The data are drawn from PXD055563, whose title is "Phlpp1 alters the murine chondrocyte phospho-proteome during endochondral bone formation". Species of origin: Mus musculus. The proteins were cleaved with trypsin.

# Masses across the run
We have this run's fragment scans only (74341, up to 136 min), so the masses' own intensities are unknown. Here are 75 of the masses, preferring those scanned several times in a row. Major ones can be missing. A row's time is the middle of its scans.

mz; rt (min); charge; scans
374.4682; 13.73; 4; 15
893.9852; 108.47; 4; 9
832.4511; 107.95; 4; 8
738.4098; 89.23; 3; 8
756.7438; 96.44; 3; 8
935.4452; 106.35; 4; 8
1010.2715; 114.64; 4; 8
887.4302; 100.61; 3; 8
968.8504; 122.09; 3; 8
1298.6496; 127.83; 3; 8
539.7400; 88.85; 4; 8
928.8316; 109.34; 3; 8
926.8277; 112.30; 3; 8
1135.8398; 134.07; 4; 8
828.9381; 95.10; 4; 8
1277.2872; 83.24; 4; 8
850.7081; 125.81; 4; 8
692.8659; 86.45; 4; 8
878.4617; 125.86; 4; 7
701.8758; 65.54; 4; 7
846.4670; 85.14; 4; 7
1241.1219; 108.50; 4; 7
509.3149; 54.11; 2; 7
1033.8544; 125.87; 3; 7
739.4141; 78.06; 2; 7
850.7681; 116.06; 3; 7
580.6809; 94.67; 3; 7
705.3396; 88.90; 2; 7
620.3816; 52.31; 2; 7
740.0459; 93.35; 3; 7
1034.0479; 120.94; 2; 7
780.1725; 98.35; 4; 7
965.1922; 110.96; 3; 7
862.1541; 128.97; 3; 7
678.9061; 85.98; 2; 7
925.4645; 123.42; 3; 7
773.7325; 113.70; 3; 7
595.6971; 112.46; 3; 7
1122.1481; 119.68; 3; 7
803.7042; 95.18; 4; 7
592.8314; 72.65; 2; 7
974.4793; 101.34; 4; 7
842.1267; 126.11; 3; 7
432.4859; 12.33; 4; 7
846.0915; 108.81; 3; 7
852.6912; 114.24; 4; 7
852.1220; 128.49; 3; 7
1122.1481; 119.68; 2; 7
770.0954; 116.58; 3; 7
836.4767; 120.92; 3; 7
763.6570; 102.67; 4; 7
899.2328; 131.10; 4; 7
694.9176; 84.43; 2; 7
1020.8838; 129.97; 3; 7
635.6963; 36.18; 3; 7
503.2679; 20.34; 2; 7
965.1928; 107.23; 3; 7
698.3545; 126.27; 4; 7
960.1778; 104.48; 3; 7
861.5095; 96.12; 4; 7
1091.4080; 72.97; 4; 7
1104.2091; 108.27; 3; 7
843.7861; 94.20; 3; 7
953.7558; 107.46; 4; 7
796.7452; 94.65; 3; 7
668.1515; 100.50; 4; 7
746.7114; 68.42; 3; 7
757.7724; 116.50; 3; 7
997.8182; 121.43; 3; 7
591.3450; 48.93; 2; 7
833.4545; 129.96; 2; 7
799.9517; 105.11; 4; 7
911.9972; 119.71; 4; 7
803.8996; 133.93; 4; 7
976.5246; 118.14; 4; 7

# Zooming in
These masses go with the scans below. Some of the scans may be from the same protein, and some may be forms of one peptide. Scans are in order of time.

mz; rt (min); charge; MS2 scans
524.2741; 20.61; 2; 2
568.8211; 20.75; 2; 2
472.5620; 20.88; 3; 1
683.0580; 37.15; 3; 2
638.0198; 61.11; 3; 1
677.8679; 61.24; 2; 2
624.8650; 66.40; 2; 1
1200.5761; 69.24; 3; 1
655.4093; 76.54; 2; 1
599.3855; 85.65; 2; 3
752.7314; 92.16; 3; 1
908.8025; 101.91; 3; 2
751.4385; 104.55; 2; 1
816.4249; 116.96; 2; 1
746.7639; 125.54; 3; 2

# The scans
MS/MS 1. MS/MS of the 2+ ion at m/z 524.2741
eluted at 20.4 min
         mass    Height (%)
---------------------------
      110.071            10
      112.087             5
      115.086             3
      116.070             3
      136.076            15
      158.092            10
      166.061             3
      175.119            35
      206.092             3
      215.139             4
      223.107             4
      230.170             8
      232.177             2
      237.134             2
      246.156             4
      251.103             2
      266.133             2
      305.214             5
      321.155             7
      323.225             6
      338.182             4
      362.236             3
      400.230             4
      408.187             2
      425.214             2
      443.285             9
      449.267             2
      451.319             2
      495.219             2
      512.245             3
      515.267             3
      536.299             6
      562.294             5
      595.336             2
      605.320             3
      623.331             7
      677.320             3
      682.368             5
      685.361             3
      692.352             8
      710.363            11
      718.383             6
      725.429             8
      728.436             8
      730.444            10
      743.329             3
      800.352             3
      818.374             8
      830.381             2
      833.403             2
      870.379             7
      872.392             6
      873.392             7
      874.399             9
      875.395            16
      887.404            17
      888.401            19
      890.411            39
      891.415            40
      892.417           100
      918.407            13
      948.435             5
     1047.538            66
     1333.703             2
First choice: [TMTpro]-GSSSSYR, secure
Source protein: Keratin, type II cytoskeletal 73 (Krt73, Q6NXH9) (or a close relative), a common contaminant
Peak assignments:
  112.087 imm. R-NH3
  136.076 imm. Y
  158.092 y1-NH3
  175.119 y1
  305.214 tag ion
  321.155 y2-NH3
  338.182 y2
  362.236 b1
  408.187 y3-NH3
  425.214 y3
  449.267 b2
  495.219 y4-NH3
  512.245 y4
  515.267 precursor-H2O 2+
  536.299 b3
  595.336 a4
  605.320 b4-H2O
  623.331 b4
  682.368 a5
  692.352 b5-H2O
  710.363 b5
  1047.538 precursor

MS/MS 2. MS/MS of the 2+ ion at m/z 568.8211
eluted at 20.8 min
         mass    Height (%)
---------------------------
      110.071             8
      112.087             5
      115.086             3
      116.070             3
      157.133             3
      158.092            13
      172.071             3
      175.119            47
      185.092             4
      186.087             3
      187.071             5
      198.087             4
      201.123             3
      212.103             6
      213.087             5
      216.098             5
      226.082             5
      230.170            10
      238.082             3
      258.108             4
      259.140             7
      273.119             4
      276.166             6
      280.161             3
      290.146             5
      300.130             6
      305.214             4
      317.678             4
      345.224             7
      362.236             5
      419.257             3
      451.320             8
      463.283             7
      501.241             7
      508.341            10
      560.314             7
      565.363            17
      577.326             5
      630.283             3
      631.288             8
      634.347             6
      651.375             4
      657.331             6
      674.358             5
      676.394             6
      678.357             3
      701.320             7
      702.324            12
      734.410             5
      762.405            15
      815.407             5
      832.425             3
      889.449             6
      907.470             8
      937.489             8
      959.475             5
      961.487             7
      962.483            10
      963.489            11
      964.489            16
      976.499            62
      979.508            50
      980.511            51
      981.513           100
First choice: [TMTpro]-GTNGQVTR, secure
Source protein: Polyadenylate-binding protein-interacting protein 1 (Paip1, Q8VE62)
Peak assignments:
  112.087 imm. R-NH3
  158.092 y1-NH3
  175.119 y1
  259.140 y2-NH3
  276.166 y2
  305.214 tag ion
  362.236 b1
  463.283 b2
  560.314 y5
  577.326 b3
  634.347 b4
  657.331 y6-NH3
  674.358 y6
  734.410 a5
  762.405 b5

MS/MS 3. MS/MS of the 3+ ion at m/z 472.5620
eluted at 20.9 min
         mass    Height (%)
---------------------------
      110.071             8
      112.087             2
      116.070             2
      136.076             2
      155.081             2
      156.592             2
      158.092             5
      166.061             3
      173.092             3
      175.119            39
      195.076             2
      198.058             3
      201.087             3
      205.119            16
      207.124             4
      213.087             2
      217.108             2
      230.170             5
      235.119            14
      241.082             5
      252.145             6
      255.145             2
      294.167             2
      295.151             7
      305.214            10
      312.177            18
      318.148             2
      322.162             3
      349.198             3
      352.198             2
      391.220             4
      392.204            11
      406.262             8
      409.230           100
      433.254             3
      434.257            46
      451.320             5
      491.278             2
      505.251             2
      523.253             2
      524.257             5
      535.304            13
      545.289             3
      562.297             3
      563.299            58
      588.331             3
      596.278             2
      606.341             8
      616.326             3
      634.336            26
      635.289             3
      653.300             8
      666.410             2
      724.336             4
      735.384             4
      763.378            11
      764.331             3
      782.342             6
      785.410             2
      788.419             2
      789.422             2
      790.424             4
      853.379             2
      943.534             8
First choice: [TMTpro]-EEAEEDPHR, secure
Source protein: Band 4.1-like protein 2 (Epb41l2, O70318)
Peak assignments:
  110.071 imm. H
  112.087 imm. R-NH3
  156.592 y2 2+
  158.092 y1-NH3
  173.092 EA-CO internal
  175.119 y1
  201.087 EA internal
  205.119 y3 2+
  207.124 PH-CO internal
  213.087 DP internal
  235.119 PH internal
  294.167 y2-H2O
  295.151 y2-NH3
  305.214 tag ion
  312.177 y2
  318.148 y5-H2O 2+
  391.220 y3-H2O
  392.204 y3-NH3
  406.262 a1
  409.230 y3
  434.257 b1
  524.257 y4
  535.304 a2
  545.289 b2-H2O
  563.299 b2
  606.341 a3
  616.326 b3-H2O
  634.336 b3
  635.289 y5-H2O
  653.300 y5
  735.384 a4
  763.378 b4
  764.331 y6-H2O
  782.342 y6
  853.379 y7

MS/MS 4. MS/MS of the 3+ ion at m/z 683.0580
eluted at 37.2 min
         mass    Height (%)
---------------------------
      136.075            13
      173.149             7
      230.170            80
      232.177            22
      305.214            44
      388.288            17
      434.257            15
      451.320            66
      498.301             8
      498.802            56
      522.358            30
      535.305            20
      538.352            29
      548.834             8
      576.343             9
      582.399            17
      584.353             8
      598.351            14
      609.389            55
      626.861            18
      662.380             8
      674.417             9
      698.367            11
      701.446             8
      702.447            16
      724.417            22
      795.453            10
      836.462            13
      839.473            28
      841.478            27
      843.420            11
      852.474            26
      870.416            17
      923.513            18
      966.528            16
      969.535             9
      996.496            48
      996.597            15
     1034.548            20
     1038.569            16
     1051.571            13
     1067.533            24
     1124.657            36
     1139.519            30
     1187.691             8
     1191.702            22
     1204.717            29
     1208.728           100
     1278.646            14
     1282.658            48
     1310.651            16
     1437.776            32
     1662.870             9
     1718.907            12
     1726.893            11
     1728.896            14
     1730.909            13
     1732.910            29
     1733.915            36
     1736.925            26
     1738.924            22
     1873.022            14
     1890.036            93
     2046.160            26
First choice: [TMTpro]-K[TMTpro]GSDQAGADASK[TMTpro], secure
Source protein: Band 4.1-like protein 2 (Epb41l2, O70318)
Peak assignments:
  305.214 tag ion
  451.320 y1
  498.802 b4 2+
  538.352 y2
  598.351 b6 2+
  609.389 y3
  626.861 b7 2+
  662.380 b8 2+
  724.417 y4
  795.453 y5
  852.474 y6
  923.513 y7
  996.597 b4
  1034.548 y8-NH3
  1051.571 y8
  1124.657 b5
  1310.651 y11

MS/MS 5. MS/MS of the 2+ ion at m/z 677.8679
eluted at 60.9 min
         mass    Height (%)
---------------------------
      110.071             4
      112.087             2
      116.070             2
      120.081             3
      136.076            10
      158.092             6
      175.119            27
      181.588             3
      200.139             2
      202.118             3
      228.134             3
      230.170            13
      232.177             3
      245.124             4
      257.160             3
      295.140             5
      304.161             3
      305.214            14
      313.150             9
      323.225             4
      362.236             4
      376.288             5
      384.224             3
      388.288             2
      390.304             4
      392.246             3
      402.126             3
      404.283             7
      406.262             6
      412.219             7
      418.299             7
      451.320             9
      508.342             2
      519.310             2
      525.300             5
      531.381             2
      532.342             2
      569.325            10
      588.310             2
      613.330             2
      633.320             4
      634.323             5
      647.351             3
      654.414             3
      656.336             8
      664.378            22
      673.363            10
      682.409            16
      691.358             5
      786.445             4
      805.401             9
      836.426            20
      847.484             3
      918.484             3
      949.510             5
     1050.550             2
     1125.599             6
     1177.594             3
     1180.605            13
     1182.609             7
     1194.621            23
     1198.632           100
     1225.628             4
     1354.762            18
First choice: [TMTpro]-VDGDNIYVR, secure
Source protein: Band 4.1-like protein 2 (Epb41l2, O70318)
Peak assignments:
  112.087 imm. R-NH3
  136.076 imm. Y
  158.092 y1-NH3
  175.119 y1
  257.160 y2-NH3
  305.214 tag ion
  376.288 a1
  402.126 DGDN internal
  404.283 b1
  519.310 b2
  647.351 y5-NH3
  664.378 y5
  691.358 b4
  805.401 b5
  836.426 y7
  918.484 b6
Likely co-fragmented peptide: [TMTpro]-TYLPSQVSR (2+, m/z 677.89): b2 569.325, y6 673.363, b3 682.409, y7 786.445, y8 949.510

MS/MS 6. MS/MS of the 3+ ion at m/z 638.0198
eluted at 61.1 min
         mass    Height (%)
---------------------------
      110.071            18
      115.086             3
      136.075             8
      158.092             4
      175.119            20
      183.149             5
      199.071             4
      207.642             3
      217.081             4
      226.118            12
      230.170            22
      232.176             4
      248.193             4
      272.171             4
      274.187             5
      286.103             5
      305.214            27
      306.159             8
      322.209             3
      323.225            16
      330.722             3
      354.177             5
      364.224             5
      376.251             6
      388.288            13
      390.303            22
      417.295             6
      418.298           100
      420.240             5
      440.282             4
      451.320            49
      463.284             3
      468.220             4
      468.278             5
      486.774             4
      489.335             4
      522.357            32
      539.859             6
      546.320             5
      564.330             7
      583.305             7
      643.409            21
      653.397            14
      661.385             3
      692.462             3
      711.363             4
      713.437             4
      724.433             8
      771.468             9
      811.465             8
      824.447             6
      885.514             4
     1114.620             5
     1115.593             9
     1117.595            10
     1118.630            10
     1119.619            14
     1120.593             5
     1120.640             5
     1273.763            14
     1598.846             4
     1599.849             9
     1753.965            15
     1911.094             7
First choice: [TMTpro]-IPQQNSESAMAK[TMTpro], secure
Source protein: Polyadenylate-binding protein-interacting protein 1 (Paip1, Q8VE62)
Peak assignments:
  199.071 SE-H2O internal
  217.081 SE internal
  226.118 PQ internal
  305.214 tag ion
  354.177 PQQ internal
  390.303 a1
  418.298 b1
  451.320 y1
  468.220 PQQN internal
  522.357 y2
  643.409 b3
  653.397 y3
  724.433 y4
  771.468 b4
  811.465 y5
  885.514 b5

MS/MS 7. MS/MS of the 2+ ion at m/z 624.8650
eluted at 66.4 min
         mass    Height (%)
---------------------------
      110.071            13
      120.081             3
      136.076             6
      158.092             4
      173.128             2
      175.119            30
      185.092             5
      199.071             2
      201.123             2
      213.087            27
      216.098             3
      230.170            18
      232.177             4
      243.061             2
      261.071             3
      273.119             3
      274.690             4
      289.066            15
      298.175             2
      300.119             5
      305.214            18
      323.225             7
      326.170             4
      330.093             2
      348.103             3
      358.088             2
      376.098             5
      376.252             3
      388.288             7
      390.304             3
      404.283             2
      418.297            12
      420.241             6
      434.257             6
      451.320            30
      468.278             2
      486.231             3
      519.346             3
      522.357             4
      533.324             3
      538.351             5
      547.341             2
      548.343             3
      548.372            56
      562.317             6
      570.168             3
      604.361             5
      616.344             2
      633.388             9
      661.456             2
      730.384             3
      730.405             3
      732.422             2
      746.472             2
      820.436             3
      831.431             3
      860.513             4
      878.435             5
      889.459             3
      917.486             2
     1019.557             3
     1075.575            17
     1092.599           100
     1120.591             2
First choice: [TMTpro]-LTNLNVDR, secure
Source protein: Protein scribble homolog (Scrib, Q80U72)
Peak assignments:
  158.092 y1-NH3
  175.119 y1
  273.119 y2-NH3
  305.214 tag ion
  390.304 a1
  418.297 b1
  486.231 y4-NH3
  519.346 b2
  616.344 y5
  633.388 b3
  730.384 y6
  746.472 b4
  831.431 y7
  860.513 b5

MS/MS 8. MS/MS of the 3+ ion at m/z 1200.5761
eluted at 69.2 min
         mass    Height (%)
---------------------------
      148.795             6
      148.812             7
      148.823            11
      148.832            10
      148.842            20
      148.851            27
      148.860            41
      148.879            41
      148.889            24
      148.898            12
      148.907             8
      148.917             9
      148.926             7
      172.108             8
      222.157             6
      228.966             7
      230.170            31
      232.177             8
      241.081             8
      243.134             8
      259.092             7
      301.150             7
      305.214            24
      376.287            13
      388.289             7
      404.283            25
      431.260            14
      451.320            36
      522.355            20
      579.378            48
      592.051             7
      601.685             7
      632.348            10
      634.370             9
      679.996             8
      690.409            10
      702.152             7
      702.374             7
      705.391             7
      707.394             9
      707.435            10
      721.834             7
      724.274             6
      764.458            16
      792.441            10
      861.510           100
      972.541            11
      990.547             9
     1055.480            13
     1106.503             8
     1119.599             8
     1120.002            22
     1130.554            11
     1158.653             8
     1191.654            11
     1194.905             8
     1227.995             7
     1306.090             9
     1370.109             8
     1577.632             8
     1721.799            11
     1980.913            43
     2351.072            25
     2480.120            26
First choice: [TMTpro]-VTEGTIREEQEEC[Carbamidomethyl]DEELEEEPGQGAK[TMTpro], secure
Source protein: Band 4.1-like protein 2 (Epb41l2, O70318)
Peak assignments:
  241.081 EE-H2O internal
  243.134 EL internal
  259.092 EE internal
  305.214 tag ion
  376.287 a1
  404.283 b1
  431.260 y6 2+
  451.320 y1
  522.355 y2
  579.378 y3
  634.370 b3
  690.409 y4-NH3
  707.435 y4
  764.458 y5
  792.441 b5
  861.510 y6
  972.541 y7-H2O
  990.547 y7
  1055.480 b15 2+
  1119.599 y8
  1120.002 b16 2+
  1194.905 precursor-NH3 3+
  1370.109 b20 2+
  1980.913 b14

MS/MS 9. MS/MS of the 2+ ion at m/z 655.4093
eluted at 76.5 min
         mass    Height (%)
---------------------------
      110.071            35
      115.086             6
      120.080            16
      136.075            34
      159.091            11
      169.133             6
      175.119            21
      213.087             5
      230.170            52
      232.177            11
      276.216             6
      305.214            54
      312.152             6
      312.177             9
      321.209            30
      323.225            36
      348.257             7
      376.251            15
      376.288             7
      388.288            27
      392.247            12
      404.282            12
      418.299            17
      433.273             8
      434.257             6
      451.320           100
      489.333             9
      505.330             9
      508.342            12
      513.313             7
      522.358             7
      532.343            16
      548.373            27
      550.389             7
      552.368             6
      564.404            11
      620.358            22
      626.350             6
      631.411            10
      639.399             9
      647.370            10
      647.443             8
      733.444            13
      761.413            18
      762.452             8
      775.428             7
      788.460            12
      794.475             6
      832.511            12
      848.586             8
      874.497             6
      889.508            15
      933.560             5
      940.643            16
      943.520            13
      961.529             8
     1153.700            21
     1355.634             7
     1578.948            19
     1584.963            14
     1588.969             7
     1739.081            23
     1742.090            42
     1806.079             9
First choice: unknown

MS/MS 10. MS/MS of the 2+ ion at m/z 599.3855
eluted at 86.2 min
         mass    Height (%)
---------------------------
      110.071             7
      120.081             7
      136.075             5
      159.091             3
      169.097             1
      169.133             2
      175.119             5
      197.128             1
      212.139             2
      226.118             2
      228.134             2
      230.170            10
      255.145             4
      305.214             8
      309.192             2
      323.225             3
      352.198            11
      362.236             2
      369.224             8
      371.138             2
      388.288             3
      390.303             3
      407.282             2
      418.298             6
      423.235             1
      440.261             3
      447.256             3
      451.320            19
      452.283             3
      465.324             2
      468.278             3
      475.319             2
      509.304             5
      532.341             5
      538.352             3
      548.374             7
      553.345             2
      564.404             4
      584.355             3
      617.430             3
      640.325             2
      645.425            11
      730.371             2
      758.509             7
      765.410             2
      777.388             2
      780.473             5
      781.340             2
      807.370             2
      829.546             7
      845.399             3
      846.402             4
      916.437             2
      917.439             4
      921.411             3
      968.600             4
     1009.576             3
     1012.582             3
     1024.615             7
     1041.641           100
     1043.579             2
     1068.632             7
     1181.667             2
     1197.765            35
First choice: [TMTpro]-INLIAPPR, secure
Source protein: Eukaryotic translation initiation factor 2 subunit 1 (Eif2s1, Q6ZWX6)
Peak assignments:
  175.119 y1
  255.145 y2-NH3
  305.214 tag ion
  352.198 y3-NH3
  369.224 y3
  390.303 a1
  418.298 b1
  423.235 y4-NH3
  440.261 y4
  532.341 b2
  553.345 y5
  617.430 a3
  645.425 b3
  758.509 b4
  780.473 y7
  829.546 b5
  1197.765 precursor

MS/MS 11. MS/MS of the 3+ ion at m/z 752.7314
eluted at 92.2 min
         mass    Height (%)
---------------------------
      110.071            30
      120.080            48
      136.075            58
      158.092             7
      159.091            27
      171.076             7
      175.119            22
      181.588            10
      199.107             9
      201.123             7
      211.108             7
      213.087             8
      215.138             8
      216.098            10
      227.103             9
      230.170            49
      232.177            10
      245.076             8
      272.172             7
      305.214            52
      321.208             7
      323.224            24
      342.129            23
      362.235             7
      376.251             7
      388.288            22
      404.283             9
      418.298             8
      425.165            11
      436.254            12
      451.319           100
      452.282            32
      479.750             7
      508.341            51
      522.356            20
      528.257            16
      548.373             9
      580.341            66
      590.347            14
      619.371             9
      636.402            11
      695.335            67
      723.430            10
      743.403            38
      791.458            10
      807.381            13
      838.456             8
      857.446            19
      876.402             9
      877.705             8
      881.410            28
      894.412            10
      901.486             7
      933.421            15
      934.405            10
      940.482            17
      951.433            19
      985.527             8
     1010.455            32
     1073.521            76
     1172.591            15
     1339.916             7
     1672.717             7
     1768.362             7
First choice: [TMTpro]-FQYNTDVVFDSQGK[TMTpro], secure
Source protein: Pantetheinase (Vnn1, Q9Z0K8)
Peak assignments:
  120.080 imm. F
  136.075 imm. Y
  216.098 NT internal
  305.214 tag ion
  451.319 y1
  452.282 b1
  508.341 y2
  580.341 b2
  619.371 y3-NH3
  636.402 y3
  723.430 y4
  743.403 b3
  838.456 y5
  857.446 b4
  940.482 b5-H2O
  985.527 y6
  1073.521 b6
  1172.591 b7

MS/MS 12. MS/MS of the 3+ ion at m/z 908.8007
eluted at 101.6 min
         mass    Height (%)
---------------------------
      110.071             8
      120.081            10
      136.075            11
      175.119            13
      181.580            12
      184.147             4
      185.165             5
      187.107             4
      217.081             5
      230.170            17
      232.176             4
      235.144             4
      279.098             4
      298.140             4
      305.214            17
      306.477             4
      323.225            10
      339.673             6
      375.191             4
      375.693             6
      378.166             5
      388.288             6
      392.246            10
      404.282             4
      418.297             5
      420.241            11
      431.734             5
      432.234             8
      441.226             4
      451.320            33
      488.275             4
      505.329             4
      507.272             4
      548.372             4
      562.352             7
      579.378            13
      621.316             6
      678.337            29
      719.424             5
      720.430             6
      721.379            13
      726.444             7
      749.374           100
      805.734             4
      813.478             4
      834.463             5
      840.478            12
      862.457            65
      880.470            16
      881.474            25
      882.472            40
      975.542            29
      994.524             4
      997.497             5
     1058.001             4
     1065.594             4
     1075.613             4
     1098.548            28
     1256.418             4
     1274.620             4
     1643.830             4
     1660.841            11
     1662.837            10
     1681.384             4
First choice: [TMTpro]-DSNGAILVYDVTDEDSFQK[TMTpro], secure
Source protein: Ras-related protein Rab-21 (Rab21, P35282)
Peak assignments:
  120.081 imm. F
  136.075 imm. Y
  217.081 TD internal
  279.098 YD internal
  305.214 tag ion
  378.166 VYD internal
  392.246 a1
  420.241 b1
  451.320 y1
  507.272 b2
  562.352 y2-NH3
  579.378 y2
  621.316 b3
  678.337 b4
  721.379 a5
  726.444 y3
  749.374 b5
  813.478 y4
  834.463 a6
  862.457 b6
  975.542 b7

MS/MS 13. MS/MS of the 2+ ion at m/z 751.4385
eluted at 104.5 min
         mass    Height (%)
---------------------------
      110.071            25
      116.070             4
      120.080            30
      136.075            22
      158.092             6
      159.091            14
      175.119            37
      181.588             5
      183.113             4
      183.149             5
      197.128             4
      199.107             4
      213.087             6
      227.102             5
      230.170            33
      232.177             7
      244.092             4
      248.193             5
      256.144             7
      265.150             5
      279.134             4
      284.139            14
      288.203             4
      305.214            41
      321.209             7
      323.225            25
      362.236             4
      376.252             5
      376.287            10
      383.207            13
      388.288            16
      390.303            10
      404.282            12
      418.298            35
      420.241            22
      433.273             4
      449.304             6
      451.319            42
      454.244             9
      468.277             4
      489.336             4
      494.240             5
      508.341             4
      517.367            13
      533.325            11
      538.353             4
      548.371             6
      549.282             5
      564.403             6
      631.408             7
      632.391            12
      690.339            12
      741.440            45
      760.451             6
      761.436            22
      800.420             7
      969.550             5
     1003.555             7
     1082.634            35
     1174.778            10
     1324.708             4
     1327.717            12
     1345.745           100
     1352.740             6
First choice: [TMTpro]-DLVEPWVAIR, secure
Source protein: Ephrin type-B receptor 4 (Ephb4, P54761)
Peak assignments:
  158.092 y1-NH3
  159.091 imm. W
  175.119 y1
  288.203 y2
  305.214 tag ion
  383.207 PWV internal
  420.241 b1
  454.244 PWVA internal
  533.325 b2
  632.391 b3
  741.440 y6
  761.436 b4
  969.550 y8
  1082.634 y9

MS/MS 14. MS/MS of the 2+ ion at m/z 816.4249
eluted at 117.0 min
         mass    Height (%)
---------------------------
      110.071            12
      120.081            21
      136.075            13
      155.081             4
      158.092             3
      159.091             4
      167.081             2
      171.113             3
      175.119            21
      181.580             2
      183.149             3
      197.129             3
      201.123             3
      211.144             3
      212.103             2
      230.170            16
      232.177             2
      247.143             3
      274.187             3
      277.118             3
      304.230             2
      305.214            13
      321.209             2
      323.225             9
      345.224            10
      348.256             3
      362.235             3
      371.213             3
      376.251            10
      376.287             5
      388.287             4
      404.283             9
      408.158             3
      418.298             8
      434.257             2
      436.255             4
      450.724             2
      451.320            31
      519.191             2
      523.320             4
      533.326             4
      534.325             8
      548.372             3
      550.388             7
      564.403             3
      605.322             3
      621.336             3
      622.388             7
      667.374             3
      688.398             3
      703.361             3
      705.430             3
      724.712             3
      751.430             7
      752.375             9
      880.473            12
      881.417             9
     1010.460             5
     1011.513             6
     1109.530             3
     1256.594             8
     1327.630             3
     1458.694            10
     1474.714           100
First choice: [TMTpro]-AFVEEMFEAVR, secure
Source protein: Microfibril-associated glycoprotein 3 (Mfap3, Q922T2)
Peak assignments:
  120.081 imm. F
  158.092 y1-NH3
  175.119 y1
  274.187 y2
  305.214 tag ion
  345.224 y3
  348.256 a1
  376.251 b1
  408.158 EMF internal
  523.320 b2
  621.336 y5
  622.388 b3
  751.430 b4
  752.375 y6
  880.473 b5
  881.417 y7
  1010.460 y8
  1011.513 b6
  1109.530 y9
  1256.594 y10

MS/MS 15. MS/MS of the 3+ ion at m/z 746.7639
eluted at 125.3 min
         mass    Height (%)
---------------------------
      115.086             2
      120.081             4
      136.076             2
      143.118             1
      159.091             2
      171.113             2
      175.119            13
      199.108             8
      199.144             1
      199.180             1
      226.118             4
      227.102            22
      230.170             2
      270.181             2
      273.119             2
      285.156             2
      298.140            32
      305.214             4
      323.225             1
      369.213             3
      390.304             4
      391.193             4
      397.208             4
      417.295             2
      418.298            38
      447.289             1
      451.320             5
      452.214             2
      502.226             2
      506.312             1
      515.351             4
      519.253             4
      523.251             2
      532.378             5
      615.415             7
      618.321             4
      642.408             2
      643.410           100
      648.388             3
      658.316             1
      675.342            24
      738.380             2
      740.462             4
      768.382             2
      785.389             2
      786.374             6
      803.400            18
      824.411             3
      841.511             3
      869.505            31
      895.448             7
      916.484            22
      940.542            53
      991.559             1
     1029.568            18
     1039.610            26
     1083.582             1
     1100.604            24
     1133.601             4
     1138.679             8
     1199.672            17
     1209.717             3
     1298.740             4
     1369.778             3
First choice: [TMTpro]-LPQPEAVVALLQGVQTDR, secure
Source protein: Protein scribble homolog (Scrib, Q80U72)
Peak assignments:
  143.118 AV-CO internal
  171.113 AV internal
  175.119 y1
  199.108 PE-CO internal
  199.144 VV internal
  226.118 PQ internal
  227.102 PE internal
  270.181 AVV internal
  273.119 y2-NH3
  285.156 QGV internal
  298.140 PEA internal
  305.214 tag ion
  390.304 a1
  391.193 y3
  397.208 PEAV internal
  418.298 b1
  452.214 PQPE internal
  502.226 y4-NH3
  515.351 b2
  519.253 y4
  523.251 PQPEA internal
  615.415 a3
  618.321 y5
  643.410 b3
  658.316 y6-NH3
  675.342 y6
  740.462 b4
  785.389 y7-H2O
  786.374 y7-NH3
  803.400 y7
  841.511 a5
  869.505 b5
  916.484 y8
  940.542 b6
  1029.568 y9
  1039.610 b7
  1083.582 y10-NH3
  1100.604 y10
  1138.679 b8
  1199.672 y11
  1209.717 b9
  1298.740 y12
  1369.778 y13

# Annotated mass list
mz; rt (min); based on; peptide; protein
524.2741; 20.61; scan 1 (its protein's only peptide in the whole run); [TMTpro]-GSSSSYR; Krt73 (or a close relative), a contaminant (rests on one peptide)
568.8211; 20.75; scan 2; [TMTpro]-GTNGQVTR; Paip1
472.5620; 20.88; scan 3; [TMTpro]-EEAEEDPHR; Epb41l2
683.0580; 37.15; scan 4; [TMTpro]-K[TMTpro]GSDQAGADASK[TMTpro]; Epb41l2
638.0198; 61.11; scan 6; [TMTpro]-IPQQNSESAMAK[TMTpro]; Paip1
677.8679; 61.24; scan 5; [TMTpro]-VDGDNIYVR; Epb41l2
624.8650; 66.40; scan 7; [TMTpro]-LTNLNVDR; Scrib
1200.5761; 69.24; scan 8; [TMTpro]-VTEGTIREEQEEC[Carbamidomethyl]DEELEEEPGQGAK[TMTpro]; Epb41l2
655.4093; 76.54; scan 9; not assigned; -
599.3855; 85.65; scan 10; [TMTpro]-INLIAPPR; Eif2s1
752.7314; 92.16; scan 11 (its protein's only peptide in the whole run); [TMTpro]-FQYNTDVVFDSQGK[TMTpro]; Vnn1 (rests on one peptide)
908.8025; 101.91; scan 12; [TMTpro]-DSNGAILVYDVTDEDSFQK[TMTpro]; Rab21
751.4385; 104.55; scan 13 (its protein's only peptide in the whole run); [TMTpro]-DLVEPWVAIR; Ephb4 (rests on one peptide)
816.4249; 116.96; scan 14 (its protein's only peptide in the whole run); [TMTpro]-AFVEEMFEAVR; Mfap3 (rests on one peptide)
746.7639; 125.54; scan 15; [TMTpro]-LPQPEAVVALLQGVQTDR; Scrib

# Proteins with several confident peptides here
- Scans 2 and 6: 2 peptides of Polyadenylate-binding protein-interacting protein 1 (Paip1, Q8VE62). These scans cover residues 25-36 and 206-213 of its 400 residues.
- Scans 3, 4, 5 and 8: 4 peptides of Band 4.1-like protein 2 (Epb41l2, O70318). These scans cover residues 13-24, 600-608, 744-769 and 823-831 of its 988 residues.
- Scans 7 and 15: 2 peptides of Protein scribble homolog (Scrib, Q80U72). These scans cover residues 314-321 and 618-635 of its 1665 residues.